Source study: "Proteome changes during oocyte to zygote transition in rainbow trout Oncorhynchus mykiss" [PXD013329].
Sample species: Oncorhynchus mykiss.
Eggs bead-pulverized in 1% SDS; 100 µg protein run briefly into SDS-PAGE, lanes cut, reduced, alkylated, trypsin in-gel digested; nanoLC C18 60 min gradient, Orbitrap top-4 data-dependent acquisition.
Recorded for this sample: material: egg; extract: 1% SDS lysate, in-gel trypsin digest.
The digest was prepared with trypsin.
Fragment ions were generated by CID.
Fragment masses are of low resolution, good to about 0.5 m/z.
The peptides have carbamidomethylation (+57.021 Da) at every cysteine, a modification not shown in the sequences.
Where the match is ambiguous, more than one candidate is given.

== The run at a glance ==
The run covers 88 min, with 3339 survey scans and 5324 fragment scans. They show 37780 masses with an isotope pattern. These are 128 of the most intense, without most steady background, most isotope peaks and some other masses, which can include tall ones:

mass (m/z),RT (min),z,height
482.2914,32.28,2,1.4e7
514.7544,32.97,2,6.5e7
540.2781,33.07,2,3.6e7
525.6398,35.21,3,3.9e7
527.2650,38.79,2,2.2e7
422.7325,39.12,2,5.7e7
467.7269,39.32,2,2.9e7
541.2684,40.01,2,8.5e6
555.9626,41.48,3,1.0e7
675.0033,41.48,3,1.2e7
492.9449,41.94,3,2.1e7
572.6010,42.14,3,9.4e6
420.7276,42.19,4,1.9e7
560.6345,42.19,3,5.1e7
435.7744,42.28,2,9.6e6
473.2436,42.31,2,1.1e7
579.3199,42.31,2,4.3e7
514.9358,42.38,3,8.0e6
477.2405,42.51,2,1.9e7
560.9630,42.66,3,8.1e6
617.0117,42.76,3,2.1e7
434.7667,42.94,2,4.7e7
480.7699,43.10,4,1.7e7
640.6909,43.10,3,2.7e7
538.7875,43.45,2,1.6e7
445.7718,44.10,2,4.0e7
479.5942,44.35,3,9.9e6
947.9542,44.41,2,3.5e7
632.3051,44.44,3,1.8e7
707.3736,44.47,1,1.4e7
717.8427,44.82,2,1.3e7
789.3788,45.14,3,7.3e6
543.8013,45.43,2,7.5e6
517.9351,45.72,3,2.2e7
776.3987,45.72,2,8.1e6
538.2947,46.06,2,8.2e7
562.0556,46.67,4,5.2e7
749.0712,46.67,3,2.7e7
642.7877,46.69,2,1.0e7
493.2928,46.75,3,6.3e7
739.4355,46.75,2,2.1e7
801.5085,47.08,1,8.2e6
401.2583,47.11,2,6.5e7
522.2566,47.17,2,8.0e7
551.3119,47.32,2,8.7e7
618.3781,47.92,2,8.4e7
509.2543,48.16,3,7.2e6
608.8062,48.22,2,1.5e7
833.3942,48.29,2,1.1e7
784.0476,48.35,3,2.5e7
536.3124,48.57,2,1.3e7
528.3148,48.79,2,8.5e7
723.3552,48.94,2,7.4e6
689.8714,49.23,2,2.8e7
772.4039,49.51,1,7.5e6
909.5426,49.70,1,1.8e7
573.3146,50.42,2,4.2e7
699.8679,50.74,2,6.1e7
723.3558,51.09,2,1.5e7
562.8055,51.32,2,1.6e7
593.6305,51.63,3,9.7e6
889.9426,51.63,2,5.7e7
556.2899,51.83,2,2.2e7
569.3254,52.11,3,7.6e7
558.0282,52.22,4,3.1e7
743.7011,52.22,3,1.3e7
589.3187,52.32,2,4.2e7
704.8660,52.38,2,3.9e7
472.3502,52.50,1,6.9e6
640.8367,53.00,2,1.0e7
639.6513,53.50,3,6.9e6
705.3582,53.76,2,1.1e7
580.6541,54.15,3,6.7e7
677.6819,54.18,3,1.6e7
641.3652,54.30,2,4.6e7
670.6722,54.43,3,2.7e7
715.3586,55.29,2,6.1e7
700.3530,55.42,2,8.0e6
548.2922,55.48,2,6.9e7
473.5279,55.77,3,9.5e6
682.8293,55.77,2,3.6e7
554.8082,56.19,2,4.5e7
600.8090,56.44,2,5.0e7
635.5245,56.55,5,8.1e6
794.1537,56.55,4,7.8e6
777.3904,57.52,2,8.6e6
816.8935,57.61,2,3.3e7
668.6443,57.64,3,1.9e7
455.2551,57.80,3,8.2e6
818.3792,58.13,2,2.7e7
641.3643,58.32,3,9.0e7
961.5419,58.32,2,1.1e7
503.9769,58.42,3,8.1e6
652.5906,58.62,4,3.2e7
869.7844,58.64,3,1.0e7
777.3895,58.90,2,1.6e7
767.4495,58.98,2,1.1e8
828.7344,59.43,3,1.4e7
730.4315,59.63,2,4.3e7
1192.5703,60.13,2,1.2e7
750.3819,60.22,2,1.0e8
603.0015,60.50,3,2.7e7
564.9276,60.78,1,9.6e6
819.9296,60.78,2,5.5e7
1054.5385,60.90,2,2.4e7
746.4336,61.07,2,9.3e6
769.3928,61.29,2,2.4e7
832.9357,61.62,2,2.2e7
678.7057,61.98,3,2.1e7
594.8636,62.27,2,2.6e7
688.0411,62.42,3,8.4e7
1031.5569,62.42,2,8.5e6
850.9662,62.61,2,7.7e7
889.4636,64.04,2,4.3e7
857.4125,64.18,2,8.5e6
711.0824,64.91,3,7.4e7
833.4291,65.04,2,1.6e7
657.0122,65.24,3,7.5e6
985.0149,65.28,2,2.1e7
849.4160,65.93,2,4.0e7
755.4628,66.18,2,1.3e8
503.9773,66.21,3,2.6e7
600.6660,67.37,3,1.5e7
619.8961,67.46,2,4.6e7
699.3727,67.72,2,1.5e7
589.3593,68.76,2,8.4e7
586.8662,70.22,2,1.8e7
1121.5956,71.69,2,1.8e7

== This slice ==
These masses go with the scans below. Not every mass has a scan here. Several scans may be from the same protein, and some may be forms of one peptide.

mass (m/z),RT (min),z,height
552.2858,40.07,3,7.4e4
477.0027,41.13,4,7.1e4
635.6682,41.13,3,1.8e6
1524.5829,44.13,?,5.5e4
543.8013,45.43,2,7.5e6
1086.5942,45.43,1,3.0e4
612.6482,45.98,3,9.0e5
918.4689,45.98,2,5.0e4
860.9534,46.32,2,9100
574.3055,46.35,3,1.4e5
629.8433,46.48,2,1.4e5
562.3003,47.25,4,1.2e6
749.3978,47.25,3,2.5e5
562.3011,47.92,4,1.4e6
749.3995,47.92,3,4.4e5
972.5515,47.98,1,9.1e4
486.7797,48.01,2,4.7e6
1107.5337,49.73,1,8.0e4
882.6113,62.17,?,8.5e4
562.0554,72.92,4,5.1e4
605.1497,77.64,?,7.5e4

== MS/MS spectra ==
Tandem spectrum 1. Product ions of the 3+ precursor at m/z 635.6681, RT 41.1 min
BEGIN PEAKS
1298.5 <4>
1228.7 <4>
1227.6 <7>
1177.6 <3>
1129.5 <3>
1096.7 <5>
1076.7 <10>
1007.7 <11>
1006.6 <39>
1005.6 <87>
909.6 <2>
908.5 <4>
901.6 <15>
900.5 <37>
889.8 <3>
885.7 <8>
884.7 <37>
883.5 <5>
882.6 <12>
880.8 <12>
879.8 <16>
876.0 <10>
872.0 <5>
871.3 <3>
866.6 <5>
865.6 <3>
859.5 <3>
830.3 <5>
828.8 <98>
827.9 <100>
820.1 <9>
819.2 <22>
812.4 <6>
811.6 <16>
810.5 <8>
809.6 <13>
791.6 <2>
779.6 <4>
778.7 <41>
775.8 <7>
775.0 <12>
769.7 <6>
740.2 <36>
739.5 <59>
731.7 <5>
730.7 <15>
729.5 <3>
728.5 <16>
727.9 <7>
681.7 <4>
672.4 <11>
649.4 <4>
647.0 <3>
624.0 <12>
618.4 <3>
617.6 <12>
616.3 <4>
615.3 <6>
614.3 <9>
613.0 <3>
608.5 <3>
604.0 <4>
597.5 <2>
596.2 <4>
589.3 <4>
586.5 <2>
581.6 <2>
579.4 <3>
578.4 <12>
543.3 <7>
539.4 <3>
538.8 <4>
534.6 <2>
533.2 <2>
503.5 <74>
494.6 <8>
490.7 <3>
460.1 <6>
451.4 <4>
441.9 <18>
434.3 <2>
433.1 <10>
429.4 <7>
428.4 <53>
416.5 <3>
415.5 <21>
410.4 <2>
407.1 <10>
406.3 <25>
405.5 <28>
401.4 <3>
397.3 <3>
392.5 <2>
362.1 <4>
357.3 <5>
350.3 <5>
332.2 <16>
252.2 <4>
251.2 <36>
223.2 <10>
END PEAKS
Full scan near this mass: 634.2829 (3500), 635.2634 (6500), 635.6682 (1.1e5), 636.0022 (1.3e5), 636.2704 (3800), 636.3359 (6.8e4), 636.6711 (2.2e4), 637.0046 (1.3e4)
Top candidate: HLVTYNTAPVHEDAPLK
How sure: confident
Runners-up: -
Assigned peaks:
827.9 → y15^2
1005.6 → y9
503.5 → y9^2
739.5 → b13^2
428.4 → y4
778.7 → y14^2
1006.6 → y9 M+1
884.7 → y16^2
900.5 → b8
251.2 → b2
405.5 → y7^2
819.2 → y15-H2O^2
415.5 → b7^2
441.9 → b8-H2O^2
811.6 → b7-H2O
332.2 → b3-H2O
901.6 → b8 M+1
730.7 → b13-H2O^2
809.6 → y7
775.0 → b14^2
882.6 → b8-H2O
617.6 → b11^2
672.4 → y6
1076.7 → y10
223.2 → a2
614.3 → b5
810.5 → y7 M+1
727.9 → y13^2
429.4 → y4 M+1
812.4 → b7-H2O M+1
357.3 → y3
1096.7 → b10
350.3 → b3
451.4 → b4
1177.6 → y11

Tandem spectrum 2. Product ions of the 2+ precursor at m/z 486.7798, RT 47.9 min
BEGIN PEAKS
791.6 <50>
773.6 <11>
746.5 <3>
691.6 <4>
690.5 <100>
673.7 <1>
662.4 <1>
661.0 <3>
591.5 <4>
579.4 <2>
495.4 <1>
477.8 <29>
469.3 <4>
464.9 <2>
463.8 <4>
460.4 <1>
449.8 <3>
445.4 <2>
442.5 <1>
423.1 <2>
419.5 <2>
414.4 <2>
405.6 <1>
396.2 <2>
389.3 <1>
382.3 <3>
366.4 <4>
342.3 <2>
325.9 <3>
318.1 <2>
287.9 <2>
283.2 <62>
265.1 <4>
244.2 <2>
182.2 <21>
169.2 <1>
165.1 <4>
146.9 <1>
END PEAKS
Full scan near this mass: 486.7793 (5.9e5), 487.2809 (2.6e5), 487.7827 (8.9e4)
Top candidate: ILNHLVTY
How sure: confident
Runners-up: -
Assigned peaks:
690.5 → b6
283.2 → y2
791.6 → b7
477.8 → p-H2O^2
182.2 → y1
773.6 → b7-H2O
591.5 → b5
691.6 → b6 M+1
382.3 → y3
746.5 → y6

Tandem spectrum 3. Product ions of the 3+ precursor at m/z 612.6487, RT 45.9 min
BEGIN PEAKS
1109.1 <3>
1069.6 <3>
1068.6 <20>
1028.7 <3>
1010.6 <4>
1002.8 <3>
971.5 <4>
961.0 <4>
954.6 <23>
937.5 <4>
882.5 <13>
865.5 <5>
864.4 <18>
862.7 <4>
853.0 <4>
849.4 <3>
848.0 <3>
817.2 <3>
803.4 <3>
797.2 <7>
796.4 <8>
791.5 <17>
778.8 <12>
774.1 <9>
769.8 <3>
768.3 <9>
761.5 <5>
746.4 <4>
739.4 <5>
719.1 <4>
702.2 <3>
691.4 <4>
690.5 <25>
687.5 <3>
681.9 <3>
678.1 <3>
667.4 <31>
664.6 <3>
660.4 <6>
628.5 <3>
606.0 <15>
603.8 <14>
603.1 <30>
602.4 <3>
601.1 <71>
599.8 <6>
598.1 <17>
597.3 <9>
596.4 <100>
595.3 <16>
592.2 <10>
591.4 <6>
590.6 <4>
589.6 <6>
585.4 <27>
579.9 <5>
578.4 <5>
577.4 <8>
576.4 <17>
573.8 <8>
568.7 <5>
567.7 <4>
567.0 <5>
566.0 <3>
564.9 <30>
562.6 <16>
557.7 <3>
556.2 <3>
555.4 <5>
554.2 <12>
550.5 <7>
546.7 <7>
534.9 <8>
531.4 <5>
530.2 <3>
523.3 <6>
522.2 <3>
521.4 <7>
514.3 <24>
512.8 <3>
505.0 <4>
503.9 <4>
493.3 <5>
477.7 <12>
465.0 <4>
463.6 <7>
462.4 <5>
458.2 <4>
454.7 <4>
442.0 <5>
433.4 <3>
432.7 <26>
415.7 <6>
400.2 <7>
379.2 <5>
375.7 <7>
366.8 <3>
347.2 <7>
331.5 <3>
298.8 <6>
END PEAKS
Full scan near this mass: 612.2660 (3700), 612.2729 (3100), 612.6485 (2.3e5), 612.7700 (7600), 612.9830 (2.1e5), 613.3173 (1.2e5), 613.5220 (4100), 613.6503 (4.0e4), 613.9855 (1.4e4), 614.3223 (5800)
Against scan 2, the neutral mass is about 863.38 Da heavier. Recurring here: that scan's b5, b6 and b7.
Top candidate: ILNHLVTYNTAPVHED
How sure: confident
Runners-up: -
Assigned peaks:
596.4 → y5
667.4 → y6
564.9 → y10-H2O^2
585.4 → b10^2
432.7 → y8-H2O^2
690.5 → b6
514.3 → y9-H2O^2
954.6 → b8
1068.6 → b9
864.4 → y8-H2O
576.4 → b10-H2O^2
791.5 → b7
882.5 → y8
477.7 → b8^2
768.3 → y7
597.3 → y5 M+1
796.4 → y14-H2O^2
573.8 → y10^2
400.2 → y3
523.3 → y9^2
591.4 → b5
691.4 → b6 M+1
1069.6 → b9 M+1

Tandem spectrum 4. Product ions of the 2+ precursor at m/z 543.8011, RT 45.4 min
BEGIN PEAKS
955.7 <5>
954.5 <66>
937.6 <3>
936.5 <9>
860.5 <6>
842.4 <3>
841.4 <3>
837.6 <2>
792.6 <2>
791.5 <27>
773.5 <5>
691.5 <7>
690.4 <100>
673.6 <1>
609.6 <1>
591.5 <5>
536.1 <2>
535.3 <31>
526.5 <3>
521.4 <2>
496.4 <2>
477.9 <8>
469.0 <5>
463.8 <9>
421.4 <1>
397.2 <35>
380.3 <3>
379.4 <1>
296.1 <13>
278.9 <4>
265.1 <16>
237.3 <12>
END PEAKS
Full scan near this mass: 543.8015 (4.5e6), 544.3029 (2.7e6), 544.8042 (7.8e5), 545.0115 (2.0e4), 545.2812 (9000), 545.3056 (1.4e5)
Relative to scan 2, the neutral mass is about 114.04 Da heavier. The peaks in common include scan 2's b5, b6 and b7. Moved by the same mass: that scan's y1 to 296.1 (y2 here), y2 to 397.2 (y3 here), y3 to 496.4 (y4 here), y6 to 860.5 (y7 here).
Top candidate: ILNHLVTYN
How sure: confident
Runners-up: -
Assigned peaks:
690.4 → b6
954.5 → b8
397.2 → y3
535.3 → p-H2O^2
791.5 → b7
296.1 → y2
936.5 → b8-H2O
477.9 → b8^2
691.5 → b6 M+1
860.5 → y7
591.5 → b5
955.7 → b8 M+1
773.5 → b7-H2O
842.4 → y7-H2O
380.3 → y3-NH3
496.4 → y4
792.6 → b7 M+1

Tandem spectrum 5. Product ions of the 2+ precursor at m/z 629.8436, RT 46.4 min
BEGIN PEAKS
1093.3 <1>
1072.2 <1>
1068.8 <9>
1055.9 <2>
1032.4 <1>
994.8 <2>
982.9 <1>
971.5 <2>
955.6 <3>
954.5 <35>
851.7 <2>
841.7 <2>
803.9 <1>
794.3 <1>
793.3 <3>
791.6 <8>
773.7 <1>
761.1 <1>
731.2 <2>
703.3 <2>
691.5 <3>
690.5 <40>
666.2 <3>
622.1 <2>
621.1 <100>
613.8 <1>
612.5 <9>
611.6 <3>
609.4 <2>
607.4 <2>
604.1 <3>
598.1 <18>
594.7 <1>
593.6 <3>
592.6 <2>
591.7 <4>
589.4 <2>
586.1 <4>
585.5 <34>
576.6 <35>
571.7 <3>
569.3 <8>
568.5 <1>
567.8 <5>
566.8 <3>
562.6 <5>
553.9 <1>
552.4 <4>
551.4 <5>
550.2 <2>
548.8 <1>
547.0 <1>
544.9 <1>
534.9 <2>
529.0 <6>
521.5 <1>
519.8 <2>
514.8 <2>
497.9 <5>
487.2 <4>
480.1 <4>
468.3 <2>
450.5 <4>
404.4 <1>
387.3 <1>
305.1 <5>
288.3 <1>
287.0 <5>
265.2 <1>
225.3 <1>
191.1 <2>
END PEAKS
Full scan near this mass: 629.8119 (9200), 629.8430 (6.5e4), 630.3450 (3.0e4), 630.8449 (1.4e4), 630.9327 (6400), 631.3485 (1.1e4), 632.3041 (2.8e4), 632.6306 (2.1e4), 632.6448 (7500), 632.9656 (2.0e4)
Relative to scan 4, the neutral mass is about 172.09 Da heavier. The peaks in common include that scan's b6, b7 and b8. Shifted by that mass: that scan's y2 to 468.3 (y4 here), y3 to 569.3 (y5 here).
Top candidate: ILNHLVTYNTA
How sure: confident
Runners-up: -
Assigned peaks:
621.1 → p-H2O^2
690.5 → b6
576.6 → b10-H2O^2
954.5 → b8
585.5 → b10^2
1068.8 → b9
569.3 → y5
791.6 → b7
305.1 → y3
551.4 → y5-H2O
691.5 → b6 M+1
955.6 → b8 M+1
468.3 → y4

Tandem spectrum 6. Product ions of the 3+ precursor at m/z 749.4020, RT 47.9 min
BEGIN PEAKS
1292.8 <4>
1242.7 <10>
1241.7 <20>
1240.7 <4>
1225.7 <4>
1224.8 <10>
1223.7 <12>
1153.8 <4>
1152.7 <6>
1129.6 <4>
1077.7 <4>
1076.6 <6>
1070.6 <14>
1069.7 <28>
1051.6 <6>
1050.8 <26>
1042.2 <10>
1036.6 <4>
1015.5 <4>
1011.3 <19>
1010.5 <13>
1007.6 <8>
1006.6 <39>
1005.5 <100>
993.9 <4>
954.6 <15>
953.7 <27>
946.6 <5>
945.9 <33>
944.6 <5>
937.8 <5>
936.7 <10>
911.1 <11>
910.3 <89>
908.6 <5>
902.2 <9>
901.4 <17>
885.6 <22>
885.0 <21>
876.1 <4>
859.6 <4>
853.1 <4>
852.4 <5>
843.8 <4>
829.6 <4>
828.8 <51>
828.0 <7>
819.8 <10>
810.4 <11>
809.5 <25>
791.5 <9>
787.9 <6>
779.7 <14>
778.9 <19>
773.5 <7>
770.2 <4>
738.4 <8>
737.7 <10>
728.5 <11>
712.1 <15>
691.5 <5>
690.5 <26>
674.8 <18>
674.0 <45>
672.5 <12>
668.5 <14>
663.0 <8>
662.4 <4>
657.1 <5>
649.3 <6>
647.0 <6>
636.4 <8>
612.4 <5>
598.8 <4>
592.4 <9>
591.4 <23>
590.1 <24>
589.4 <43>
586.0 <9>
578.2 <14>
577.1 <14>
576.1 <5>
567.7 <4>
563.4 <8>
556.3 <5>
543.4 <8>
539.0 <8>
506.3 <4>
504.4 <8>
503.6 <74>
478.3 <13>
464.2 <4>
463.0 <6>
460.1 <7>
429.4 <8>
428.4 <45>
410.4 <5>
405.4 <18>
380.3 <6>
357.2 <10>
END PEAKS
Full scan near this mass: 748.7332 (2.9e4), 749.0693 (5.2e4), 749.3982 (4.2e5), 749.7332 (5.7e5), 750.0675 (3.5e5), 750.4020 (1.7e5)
Compared with scan 1, this peptide measures about 341.20 Da heavier. Recurring here: scan 1's y4, y6, y7, y7^2, y9, y9^2, y10 and y16^2. Shifted by that mass, divided by the ion's charge: that scan's b7^2 to 586.0 (b10^2 here), b8 to 1241.7 (b11 here), b13^2 to 910.3 (b16^2 here), b14^2 to 945.9 (b17^2 here).
Top candidate: ILNHLVTYN(+0.98)TAPVHEDAPLK
How sure: confident
Runners-up: -
Assigned peaks:
1005.5 → y9
910.3 → b16^2
503.6 → y9^2
828.8 → y15^2
428.4 → y4
674.0 → y18^3
589.4 → y11^2
1006.6 → y9 M+1
945.9 → b17^2
1069.7 → b9
953.7 → y17^2
690.5 → b6
1050.8 → b19^2
809.5 → y7
591.4 → b5
885.0 → y16^2
1241.7 → b11
405.4 → y7^2
712.1 → y19^3
1070.6 → b9 M+1
577.1 → b10-H2O^2
1010.5 → y18^2
478.3 → b4
1223.7 → b11-H2O
672.5 → y6
810.4 → y7 M+1
728.5 → y13^2
1242.7 → b11 M+1
1224.8 → b11-H2O M+1
357.2 → y3
936.7 → b17-H2O^2 or b8-H2O
586.0 → b10^2
592.4 → b5 M+1
791.5 → b7 or y7-H2O
636.4 → y17^3
543.4 → y5
539.0 → y10^2
429.4 → y4 M+1
773.5 → b7-H2O
1152.7 → b10-H2O
1076.6 → y10
647.0 → y12^2
691.5 → b6 M+1
908.6 → y8
1292.8 → y12
1153.8 → b10-H2O M+1
1077.7 → y10 M+1

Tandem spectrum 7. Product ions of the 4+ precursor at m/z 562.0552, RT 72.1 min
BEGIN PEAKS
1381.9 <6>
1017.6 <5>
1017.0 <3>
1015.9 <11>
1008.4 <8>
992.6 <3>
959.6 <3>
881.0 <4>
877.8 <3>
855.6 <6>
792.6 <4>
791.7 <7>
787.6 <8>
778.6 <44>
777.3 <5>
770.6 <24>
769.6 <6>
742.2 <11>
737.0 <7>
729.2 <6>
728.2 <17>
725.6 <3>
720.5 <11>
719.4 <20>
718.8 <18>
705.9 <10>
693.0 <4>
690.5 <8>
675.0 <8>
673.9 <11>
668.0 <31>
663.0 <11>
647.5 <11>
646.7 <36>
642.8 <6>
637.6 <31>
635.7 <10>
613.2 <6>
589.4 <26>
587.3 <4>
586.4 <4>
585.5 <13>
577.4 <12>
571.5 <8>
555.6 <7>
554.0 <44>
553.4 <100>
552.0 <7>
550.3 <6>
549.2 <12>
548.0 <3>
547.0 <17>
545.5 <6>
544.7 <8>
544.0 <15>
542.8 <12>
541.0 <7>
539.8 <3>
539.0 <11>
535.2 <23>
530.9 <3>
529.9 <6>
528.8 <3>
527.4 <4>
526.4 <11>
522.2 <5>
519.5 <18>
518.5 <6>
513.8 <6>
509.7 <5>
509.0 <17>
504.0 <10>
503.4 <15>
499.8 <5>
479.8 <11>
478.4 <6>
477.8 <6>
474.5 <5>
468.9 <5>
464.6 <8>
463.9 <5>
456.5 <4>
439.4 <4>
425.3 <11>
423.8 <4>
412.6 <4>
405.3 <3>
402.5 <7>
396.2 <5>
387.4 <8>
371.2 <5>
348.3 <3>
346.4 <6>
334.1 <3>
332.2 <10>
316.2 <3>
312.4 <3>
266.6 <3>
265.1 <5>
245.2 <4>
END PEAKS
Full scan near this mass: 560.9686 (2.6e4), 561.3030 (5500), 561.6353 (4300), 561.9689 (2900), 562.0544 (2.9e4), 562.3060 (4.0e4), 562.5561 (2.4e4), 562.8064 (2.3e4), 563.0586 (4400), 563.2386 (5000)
Relative to scan 6, the neutral mass is about 0.99 Da lighter. Shared peaks include scan 6's b6, b10^2, y9^2, y10^2, y11^2, y12^2, y13^2 and y18^3.
Top candidate: ILNHLVTYNTAPVHEDAPLK
How sure: confident
Runners-up: -
Assigned peaks:
778.6 → y14^2
646.7 → y12^2
668.0 → y18-H2O^3
637.6 → y12-H2O^2
589.4 → y11^2
535.2 → b9^2
519.5 → y14^3 or b14-H2O^3
718.8 → b13^2 or y13-H2O^2
728.2 → y13^2
503.4 → y9^2
585.5 → b10^2
673.9 → y18^3
539.0 → y10^2
663.0 → b18^3
690.5 → b6
787.6 → b14^2

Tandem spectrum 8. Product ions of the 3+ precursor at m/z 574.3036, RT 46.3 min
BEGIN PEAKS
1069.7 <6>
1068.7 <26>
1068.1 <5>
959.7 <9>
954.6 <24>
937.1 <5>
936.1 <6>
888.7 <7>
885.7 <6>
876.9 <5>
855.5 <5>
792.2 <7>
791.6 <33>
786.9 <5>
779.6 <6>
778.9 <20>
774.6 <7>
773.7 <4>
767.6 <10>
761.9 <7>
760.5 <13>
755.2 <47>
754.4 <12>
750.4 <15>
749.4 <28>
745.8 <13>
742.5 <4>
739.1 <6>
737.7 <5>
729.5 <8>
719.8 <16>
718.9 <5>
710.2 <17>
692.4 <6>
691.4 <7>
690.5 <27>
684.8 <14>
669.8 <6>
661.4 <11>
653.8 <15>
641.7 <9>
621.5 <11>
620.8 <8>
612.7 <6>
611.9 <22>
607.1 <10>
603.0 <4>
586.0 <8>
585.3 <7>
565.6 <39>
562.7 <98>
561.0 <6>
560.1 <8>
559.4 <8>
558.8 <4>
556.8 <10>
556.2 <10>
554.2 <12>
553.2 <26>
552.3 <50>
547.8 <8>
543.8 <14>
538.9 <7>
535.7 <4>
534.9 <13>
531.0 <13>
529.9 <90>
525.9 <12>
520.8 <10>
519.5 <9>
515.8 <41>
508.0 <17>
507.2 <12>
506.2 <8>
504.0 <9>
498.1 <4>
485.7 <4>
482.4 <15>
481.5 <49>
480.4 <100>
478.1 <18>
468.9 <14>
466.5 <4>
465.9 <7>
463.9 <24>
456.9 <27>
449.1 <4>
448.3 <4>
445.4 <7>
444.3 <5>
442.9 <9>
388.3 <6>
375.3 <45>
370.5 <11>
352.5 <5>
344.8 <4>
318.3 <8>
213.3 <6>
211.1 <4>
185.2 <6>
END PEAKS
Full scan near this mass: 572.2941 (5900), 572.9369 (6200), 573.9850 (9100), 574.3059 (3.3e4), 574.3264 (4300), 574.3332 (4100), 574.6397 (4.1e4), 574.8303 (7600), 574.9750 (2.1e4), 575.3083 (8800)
Compared with scan 3, the neutral mass is about 115.04 Da lighter. The peaks in common include scan 3's b6, b7, b8 and b9. Shifted by that mass, divided by the ion's charge: scan 3's y6 to 552.3 (y5 here), y8 to 767.6 (y7 here), y9^2 to 465.9 (y8^2 here).
Top candidate: ILNHLVTYNTAPVHE
How sure: confident
Runners-up: -
Assigned peaks:
552.3 → y5
375.3 → y7-H2O^2
565.6 → y10^2
791.6 → b7
690.5 → b6
1068.7 → b9
954.6 → b8
478.1 → b8^2 or b4
710.2 → b13-H2O^2
468.9 → b8-H2O^2
534.9 → b9^2
767.6 → y7
620.8 → b11^2
465.9 → y8^2
691.4 → b6 M+1
1069.7 → b9 M+1

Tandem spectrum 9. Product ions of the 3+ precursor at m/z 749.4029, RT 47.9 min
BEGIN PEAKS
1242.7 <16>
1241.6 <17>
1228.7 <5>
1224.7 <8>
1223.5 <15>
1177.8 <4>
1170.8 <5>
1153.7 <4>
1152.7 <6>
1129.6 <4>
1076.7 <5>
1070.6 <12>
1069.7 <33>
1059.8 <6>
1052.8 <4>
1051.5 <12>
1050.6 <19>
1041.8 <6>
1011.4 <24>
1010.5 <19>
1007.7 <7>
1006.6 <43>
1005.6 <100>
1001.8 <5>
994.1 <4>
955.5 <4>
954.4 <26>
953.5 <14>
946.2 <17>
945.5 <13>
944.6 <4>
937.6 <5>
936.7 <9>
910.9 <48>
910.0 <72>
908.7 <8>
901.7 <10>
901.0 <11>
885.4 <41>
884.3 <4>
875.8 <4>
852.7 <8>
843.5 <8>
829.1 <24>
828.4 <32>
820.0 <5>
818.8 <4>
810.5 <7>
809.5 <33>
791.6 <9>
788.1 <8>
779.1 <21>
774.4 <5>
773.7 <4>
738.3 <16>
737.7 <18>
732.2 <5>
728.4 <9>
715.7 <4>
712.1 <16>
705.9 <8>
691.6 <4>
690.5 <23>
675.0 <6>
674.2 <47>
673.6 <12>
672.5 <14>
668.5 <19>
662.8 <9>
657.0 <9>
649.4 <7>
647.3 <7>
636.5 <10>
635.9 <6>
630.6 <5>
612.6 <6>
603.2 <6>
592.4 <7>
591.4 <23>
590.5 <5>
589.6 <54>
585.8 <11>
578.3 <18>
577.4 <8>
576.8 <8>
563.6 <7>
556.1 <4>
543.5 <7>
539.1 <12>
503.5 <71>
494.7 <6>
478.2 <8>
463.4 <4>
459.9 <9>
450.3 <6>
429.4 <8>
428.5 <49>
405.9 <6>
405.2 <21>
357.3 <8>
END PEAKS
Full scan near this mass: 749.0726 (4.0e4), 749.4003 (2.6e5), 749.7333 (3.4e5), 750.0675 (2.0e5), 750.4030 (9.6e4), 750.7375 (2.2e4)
The same precursor as scan 6 and at about the same time. Shared peaks include that scan's y11^2, y13^2, y15^2, y16^2, y17^2, y18^2, y18^3 and y19^3.
Top candidate: ILNHLVTYN(+0.98)TAPVHEDAPLK
How sure: probable
Runners-up: -
Assigned peaks:
1005.6 → y9
910.0 → b16^2
503.5 → y9^2
589.6 → y11^2
428.5 → y4
674.2 → y18^3
1006.6 → y9 M+1
885.4 → y16^2
1069.7 → b9
809.5 → y7
828.4 → y15^2
690.5 → b6
591.4 → b5
779.1 → y14^2 or b14-H2O^2
1050.6 → b19^2
1010.5 → y18^2
1241.6 → b11
712.1 → y19^3
1242.7 → b11 M+1
953.5 → y17^2
672.5 → y6
945.5 → b17^2
539.1 → y10^2
1070.6 → b9 M+1
585.8 → b10^2
901.0 → b16-H2O^2
728.4 → y13^2
936.7 → b8-H2O or b17-H2O^2
791.6 → b7
852.7 → b15^2
429.4 → y4 M+1
788.1 → b14^2
357.3 → y3
543.5 → y5
592.4 → b5 M+1
810.5 → y7 M+1
1076.7 → y10
1170.8 → b10
994.1 → b18^2
691.6 → b6 M+1
1177.8 → y11

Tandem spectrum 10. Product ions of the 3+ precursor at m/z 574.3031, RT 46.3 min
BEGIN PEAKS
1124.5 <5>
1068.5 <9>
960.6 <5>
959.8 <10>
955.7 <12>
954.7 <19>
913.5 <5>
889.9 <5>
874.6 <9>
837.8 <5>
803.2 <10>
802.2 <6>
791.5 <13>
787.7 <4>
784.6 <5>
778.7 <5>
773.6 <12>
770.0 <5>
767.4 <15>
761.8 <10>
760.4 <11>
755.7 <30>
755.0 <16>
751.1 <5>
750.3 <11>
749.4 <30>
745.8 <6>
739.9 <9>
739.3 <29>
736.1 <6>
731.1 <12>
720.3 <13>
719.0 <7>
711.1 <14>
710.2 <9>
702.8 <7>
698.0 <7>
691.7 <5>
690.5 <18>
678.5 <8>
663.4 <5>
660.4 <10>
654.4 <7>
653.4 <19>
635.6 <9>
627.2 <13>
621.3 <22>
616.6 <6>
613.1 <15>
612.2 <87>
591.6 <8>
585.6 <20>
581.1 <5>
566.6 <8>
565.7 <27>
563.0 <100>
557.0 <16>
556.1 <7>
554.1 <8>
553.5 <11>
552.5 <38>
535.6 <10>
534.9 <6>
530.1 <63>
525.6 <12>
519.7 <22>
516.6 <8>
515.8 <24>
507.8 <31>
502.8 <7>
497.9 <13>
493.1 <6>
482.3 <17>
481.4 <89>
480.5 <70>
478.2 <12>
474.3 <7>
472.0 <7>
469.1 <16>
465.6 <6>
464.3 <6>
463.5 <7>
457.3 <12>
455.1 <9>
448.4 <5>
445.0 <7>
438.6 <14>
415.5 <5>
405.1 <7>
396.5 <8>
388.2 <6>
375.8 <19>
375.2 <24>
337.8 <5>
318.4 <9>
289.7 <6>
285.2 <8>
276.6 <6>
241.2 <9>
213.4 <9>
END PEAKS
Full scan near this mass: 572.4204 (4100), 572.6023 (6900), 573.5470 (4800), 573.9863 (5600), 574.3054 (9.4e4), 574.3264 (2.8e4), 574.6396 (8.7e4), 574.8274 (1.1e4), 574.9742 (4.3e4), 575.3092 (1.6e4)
The same precursor as scan 8 and at about the same time. Recurring here: scan 8's b6, b7, b8, b9, b9^2, b11^2, y5 and y7.
Top candidate: ILNHLVTYNTAPVHE
How sure: probable
Runners-up: -
Assigned peaks:
481.4 → y4
612.2 → b11-H2O^2
552.5 → y5
621.3 → b11^2
585.6 → b10^2
653.4 → y6
954.7 → b8
690.5 → b6
482.3 → y4 M+1
767.4 → y7
791.5 → b7
478.2 → b8^2 or b4
955.7 → b8 M+1
553.5 → y5 M+1
1068.5 → b9
241.2 → y4^2
285.2 → y2
591.6 → b5
396.5 → b7^2
719.0 → b13^2
654.4 → y6 M+1
534.9 → b9^2
691.7 → b6 M+1
787.7 → b14^2

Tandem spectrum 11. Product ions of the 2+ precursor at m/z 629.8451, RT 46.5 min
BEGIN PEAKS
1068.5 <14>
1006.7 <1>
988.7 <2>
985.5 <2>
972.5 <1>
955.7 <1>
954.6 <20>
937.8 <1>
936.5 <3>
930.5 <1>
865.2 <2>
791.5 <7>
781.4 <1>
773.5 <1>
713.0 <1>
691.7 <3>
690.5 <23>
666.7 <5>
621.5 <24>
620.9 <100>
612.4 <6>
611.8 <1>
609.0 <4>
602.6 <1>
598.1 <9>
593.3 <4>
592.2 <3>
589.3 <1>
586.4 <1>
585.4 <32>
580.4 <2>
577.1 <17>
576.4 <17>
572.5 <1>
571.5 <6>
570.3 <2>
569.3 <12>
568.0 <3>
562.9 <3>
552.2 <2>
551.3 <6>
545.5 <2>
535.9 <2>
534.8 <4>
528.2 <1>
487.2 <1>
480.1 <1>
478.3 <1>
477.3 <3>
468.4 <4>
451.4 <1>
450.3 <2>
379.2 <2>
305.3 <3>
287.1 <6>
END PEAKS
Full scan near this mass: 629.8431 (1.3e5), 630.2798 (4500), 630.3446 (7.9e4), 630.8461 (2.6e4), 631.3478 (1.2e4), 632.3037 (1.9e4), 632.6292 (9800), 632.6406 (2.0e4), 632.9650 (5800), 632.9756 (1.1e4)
Same precursor as scan 5 and at about the same time. Shared peaks include that scan's b6, b7, b8, b9, b10^2, y3, y4 and y5.
Top candidate: ILNHLVTYNTA
How sure: confident
Runners-up: -
Assigned peaks:
620.9 → p-H2O^2
585.4 → b10^2
690.5 → b6
954.6 → b8
576.4 → b10-H2O^2
1068.5 → b9
569.3 → y5
791.5 → b7
287.1 → y3-H2O
551.3 → y5-H2O
468.4 → y4
691.7 → b6 M+1
305.3 → y3
936.5 → b8-H2O
570.3 → y5 M+1
955.7 → b8 M+1

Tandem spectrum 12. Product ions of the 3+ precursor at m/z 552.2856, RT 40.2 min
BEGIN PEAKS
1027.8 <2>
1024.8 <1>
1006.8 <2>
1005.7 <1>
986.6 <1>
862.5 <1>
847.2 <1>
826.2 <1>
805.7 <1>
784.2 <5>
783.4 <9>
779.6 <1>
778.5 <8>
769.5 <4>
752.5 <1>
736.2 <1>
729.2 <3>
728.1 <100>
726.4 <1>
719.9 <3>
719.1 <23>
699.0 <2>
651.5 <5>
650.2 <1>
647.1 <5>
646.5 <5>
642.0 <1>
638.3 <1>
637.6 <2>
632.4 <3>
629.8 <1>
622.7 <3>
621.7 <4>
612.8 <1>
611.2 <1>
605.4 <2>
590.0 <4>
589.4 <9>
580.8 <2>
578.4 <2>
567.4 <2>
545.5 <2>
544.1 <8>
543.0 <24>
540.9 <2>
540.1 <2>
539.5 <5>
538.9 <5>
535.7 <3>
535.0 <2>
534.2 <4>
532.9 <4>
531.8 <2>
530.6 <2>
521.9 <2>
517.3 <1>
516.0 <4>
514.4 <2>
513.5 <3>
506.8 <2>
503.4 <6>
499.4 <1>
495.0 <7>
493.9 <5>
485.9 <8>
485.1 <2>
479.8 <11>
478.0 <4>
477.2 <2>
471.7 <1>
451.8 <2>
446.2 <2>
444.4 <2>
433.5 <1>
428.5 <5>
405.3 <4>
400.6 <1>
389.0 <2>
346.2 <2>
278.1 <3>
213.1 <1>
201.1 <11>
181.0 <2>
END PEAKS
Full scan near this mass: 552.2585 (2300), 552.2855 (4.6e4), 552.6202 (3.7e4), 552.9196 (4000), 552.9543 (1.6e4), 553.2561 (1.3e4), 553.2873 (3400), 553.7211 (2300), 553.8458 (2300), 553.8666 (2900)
Against scan 1, the neutral mass is about 250.15 Da lighter. Shared peaks include that scan's y7^2, y9^2, y13^2 and y14^2. Shifted by that mass: that scan's b4 to 201.1 (b2 here).
Top candidate: VTYNTAPVHEDAPLK
How sure: confident
Runners-up: -
Assigned peaks:
728.1 → y13^2
543.0 → y5
719.1 → y13-H2O^2 or y13-NH3^2
479.8 → y13-H2O^3
201.1 → b2
589.4 → y11^2
778.5 → y14^2
544.1 → y5 M+1
503.4 → y9^2
646.5 → y12^2
538.9 → y10^2
405.3 → y7^2
478.0 → b4

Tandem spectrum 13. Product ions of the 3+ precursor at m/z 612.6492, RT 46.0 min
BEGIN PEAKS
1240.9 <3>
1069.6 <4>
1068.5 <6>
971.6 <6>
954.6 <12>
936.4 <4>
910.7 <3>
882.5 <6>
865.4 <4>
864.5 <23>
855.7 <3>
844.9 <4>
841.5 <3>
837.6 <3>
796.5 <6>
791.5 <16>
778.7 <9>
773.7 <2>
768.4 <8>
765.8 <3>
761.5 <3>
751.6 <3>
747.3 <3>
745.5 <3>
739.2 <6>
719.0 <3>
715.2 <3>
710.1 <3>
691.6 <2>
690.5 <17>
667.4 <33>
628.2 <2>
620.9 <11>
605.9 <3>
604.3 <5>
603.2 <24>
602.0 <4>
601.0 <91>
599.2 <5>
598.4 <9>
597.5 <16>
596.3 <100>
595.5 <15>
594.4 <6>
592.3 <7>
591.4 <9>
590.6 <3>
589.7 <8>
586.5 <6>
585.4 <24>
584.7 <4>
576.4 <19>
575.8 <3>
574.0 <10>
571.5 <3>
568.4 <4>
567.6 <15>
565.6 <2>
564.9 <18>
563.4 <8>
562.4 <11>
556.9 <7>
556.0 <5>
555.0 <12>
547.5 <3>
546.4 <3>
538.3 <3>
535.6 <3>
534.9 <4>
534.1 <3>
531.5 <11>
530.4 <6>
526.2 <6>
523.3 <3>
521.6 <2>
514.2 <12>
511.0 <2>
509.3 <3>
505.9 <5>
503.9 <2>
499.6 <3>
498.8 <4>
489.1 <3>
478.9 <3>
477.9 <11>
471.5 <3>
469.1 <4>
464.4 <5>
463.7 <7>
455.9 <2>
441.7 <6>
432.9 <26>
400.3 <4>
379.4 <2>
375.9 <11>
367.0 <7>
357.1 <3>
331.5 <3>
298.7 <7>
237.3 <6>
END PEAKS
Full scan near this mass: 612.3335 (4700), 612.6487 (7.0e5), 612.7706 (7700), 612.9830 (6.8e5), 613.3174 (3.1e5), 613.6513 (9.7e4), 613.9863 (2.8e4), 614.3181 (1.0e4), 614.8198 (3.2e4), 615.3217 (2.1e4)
Same precursor as scan 3 and at about the same time. The peaks in common include that scan's b8^2, b9, b10^2, y5, y6, y7, y9^2 and y10^2.
Top candidate: ILNHLVTYNTAPVHED
How sure: confident
Runners-up: -
Assigned peaks:
596.3 → y5
667.4 → y6
432.9 → y8-H2O^2
585.4 → b10^2
576.4 → b10-H2O^2
564.9 → y10-H2O^2
690.5 → b6
791.5 → b7
514.2 → y9-H2O^2
954.6 → b8
477.9 → b8^2
620.9 → b11^2
574.0 → y10^2
778.7 → b14-H2O^2
591.4 → b5
768.4 → y7
1068.5 → b9
441.7 → y8^2
534.9 → b9^2
1069.6 → b9 M+1
523.3 → y9^2
691.6 → b6 M+1

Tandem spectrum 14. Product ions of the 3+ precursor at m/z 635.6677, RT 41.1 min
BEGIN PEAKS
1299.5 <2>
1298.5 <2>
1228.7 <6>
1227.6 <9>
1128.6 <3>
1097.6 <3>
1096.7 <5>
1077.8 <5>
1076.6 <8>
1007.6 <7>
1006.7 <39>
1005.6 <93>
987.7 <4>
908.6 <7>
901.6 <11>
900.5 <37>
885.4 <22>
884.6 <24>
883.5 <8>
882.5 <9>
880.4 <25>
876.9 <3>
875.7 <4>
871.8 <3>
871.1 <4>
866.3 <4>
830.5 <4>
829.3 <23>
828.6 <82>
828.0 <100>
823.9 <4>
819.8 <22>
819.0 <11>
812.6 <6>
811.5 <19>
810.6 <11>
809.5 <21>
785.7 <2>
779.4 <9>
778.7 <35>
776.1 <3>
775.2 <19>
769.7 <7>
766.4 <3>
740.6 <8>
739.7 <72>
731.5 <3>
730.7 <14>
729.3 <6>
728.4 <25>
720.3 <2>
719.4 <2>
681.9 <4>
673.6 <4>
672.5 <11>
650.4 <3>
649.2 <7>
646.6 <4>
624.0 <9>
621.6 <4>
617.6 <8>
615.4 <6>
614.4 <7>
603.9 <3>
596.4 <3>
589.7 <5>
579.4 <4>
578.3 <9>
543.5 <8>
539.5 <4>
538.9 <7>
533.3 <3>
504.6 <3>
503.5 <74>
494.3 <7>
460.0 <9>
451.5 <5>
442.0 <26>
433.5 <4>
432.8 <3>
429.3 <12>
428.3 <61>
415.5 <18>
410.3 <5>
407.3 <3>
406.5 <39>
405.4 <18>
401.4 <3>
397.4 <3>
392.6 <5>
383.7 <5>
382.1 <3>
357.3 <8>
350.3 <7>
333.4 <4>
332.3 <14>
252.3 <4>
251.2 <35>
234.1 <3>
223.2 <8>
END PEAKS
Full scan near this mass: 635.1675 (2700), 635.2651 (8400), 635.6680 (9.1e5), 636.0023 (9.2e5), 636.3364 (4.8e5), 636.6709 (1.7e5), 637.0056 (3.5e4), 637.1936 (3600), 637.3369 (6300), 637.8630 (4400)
The same precursor as scan 1 and at about the same time. Recurring here: that scan's y7, y7^2, y9, y9^2, y10, y14^2, y15^2 and y16^2.
Top candidate: HLVTYNTAPVHEDAPLK
How sure: confident
Runners-up: -
Assigned peaks:
828.0 → y15^2
1005.6 → y9
503.5 → y9^2
739.7 → b13^2
428.3 → y4
1006.7 → y9 M+1
900.5 → b8
778.7 → y14^2
251.2 → b2
442.0 → b8-H2O^2
880.4 → b16^2
728.4 → b6
884.6 → y16^2
809.5 → y7
775.2 → b14^2
811.5 → b7-H2O
415.5 → b7^2
405.4 → y7^2
332.3 → b3-H2O
429.3 → y4 M+1
901.6 → b8 M+1
810.6 → y7 M+1
819.0 → y15-H2O^2
672.5 → y6
882.5 → b8-H2O
617.6 → b11^2
223.2 → a2
1076.6 → y10
357.3 → y3
908.6 → y8
614.4 → b5
538.9 → y10^2
350.3 → b3
812.6 → b7-H2O M+1
729.3 → b6 M+1
1077.8 → y10 M+1
1096.7 → b10
410.3 → y4-H2O
673.6 → y6 M+1
681.9 → b12^2
1097.6 → b10 M+1

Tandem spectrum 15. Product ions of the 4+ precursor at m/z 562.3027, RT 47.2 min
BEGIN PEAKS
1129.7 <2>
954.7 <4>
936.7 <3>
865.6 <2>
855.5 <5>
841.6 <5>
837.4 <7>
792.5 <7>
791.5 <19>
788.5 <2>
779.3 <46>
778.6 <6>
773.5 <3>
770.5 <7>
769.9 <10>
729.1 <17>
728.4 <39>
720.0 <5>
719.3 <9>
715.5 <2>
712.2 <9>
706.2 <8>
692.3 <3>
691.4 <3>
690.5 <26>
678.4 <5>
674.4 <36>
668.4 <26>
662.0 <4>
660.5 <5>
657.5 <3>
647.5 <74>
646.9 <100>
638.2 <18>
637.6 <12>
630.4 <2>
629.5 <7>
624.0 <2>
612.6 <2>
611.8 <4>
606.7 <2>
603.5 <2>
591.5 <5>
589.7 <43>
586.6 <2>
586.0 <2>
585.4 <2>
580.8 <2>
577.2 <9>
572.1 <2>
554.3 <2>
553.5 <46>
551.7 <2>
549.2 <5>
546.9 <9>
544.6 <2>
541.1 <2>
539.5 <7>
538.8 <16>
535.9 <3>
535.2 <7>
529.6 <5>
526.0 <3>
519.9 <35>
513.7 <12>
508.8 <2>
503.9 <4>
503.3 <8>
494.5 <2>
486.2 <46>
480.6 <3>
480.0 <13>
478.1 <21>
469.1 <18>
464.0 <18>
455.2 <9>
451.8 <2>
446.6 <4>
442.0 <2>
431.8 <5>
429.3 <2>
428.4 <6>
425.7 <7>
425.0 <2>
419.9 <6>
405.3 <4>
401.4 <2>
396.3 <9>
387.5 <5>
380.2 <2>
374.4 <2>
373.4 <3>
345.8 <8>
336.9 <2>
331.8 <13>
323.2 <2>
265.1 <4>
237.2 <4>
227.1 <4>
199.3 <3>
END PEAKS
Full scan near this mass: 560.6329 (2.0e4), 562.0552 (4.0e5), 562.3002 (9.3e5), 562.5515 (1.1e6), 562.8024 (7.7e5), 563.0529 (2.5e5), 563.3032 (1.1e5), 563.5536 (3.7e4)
Same neutral mass as scan 6, in a different charge state. The peaks in common include that scan's b5, b6, y4, y10^2, y11^2, y12^2, y13^2 and y18^3.
Top candidate: ILNHLVTYN(+0.98)TAPVHEDAPLK
How sure: probable
Runners-up: -
Assigned peaks:
646.9 → y12^2
486.2 → y13^3
779.3 → y14^2
589.7 → y11^2
728.4 → y13^2
674.4 → y18^3
519.9 → y14^3
690.5 → b6
478.1 → b8^2
791.5 → b7
538.8 → y10^2
769.9 → y14-H2O^2
719.3 → b13^2 or y13-H2O^2
577.2 → b10-H2O^2 or b10-NH3^2
455.2 → y8^2
396.3 → b7^2
428.4 → y4
591.5 → b5
227.1 → b2
773.5 → b7-H2O
691.4 → b6 M+1
199.3 → a2
429.3 → y4 M+1

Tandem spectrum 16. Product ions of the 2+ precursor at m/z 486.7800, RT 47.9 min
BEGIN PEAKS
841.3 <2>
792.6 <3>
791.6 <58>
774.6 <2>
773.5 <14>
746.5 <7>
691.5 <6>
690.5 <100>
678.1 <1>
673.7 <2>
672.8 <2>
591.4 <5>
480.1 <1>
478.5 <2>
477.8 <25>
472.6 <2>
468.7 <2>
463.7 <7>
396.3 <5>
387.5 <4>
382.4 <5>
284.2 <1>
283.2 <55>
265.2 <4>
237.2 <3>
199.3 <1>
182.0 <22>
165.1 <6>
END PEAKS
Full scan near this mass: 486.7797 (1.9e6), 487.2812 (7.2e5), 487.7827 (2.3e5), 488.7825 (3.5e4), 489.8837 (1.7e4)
The same precursor as scan 2 and at about the same time. Recurring here: scan 2's b5, b6, b7, y1, y2, y3 and y6.
Top candidate: ILNHLVTY
How sure: confident
Runners-up: -
Assigned peaks:
690.5 → b6
791.6 → b7
283.2 → y2
477.8 → p-H2O^2
182.0 → y1
773.5 → b7-H2O
746.5 → y6
691.5 → b6 M+1
591.4 → b5
396.3 → b7^2
382.4 → y3
265.2 → y2-H2O
792.6 → b7 M+1
673.7 → b6-NH3
199.3 → a2

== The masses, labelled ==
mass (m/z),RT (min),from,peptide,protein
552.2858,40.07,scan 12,VTYNTAPVHEDAPLK,vtg1
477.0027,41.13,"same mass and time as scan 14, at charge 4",HLVTYNTAPVHEDAPLK,vtg1
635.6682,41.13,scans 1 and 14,HLVTYNTAPVHEDAPLK,vtg1
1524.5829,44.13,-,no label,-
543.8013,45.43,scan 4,ILNHLVTYN,vtg1
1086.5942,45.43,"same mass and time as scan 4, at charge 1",ILNHLVTYN,vtg1
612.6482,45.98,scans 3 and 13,ILNHLVTYNTAPVHED,vtg1
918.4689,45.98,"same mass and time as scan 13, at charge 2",ILNHLVTYNTAPVHED,vtg1
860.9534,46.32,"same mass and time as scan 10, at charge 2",ILNHLVTYNTAPVHE,vtg1
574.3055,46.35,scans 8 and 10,ILNHLVTYNTAPVHE,vtg1
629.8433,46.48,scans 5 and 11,ILNHLVTYNTA,vtg1
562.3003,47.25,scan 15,ILNHLVTYN(+0.98)TAPVHEDAPLK,vtg1
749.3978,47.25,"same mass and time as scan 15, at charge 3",ILNHLVTYN(+0.98)TAPVHEDAPLK,vtg1
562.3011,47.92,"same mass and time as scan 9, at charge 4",ILNHLVTYN(+0.98)TAPVHEDAPLK,vtg1
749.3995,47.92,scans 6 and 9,ILNHLVTYN(+0.98)TAPVHEDAPLK,vtg1
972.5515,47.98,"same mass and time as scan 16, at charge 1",ILNHLVTY,vtg1
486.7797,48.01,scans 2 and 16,ILNHLVTY,vtg1
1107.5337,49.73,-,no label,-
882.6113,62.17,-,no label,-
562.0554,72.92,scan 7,ILNHLVTYNTAPVHEDAPLK,vtg1
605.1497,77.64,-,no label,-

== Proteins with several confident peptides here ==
- Scans 1, 2, 3, 4, 5, 6, 7, 8, 9, 10, 11, 12, 13, 14, 15 and 16: 8 peptides of Vitellogenin (vtg1, Q92093). These scans cover residues 313-332 of its 1659 residues.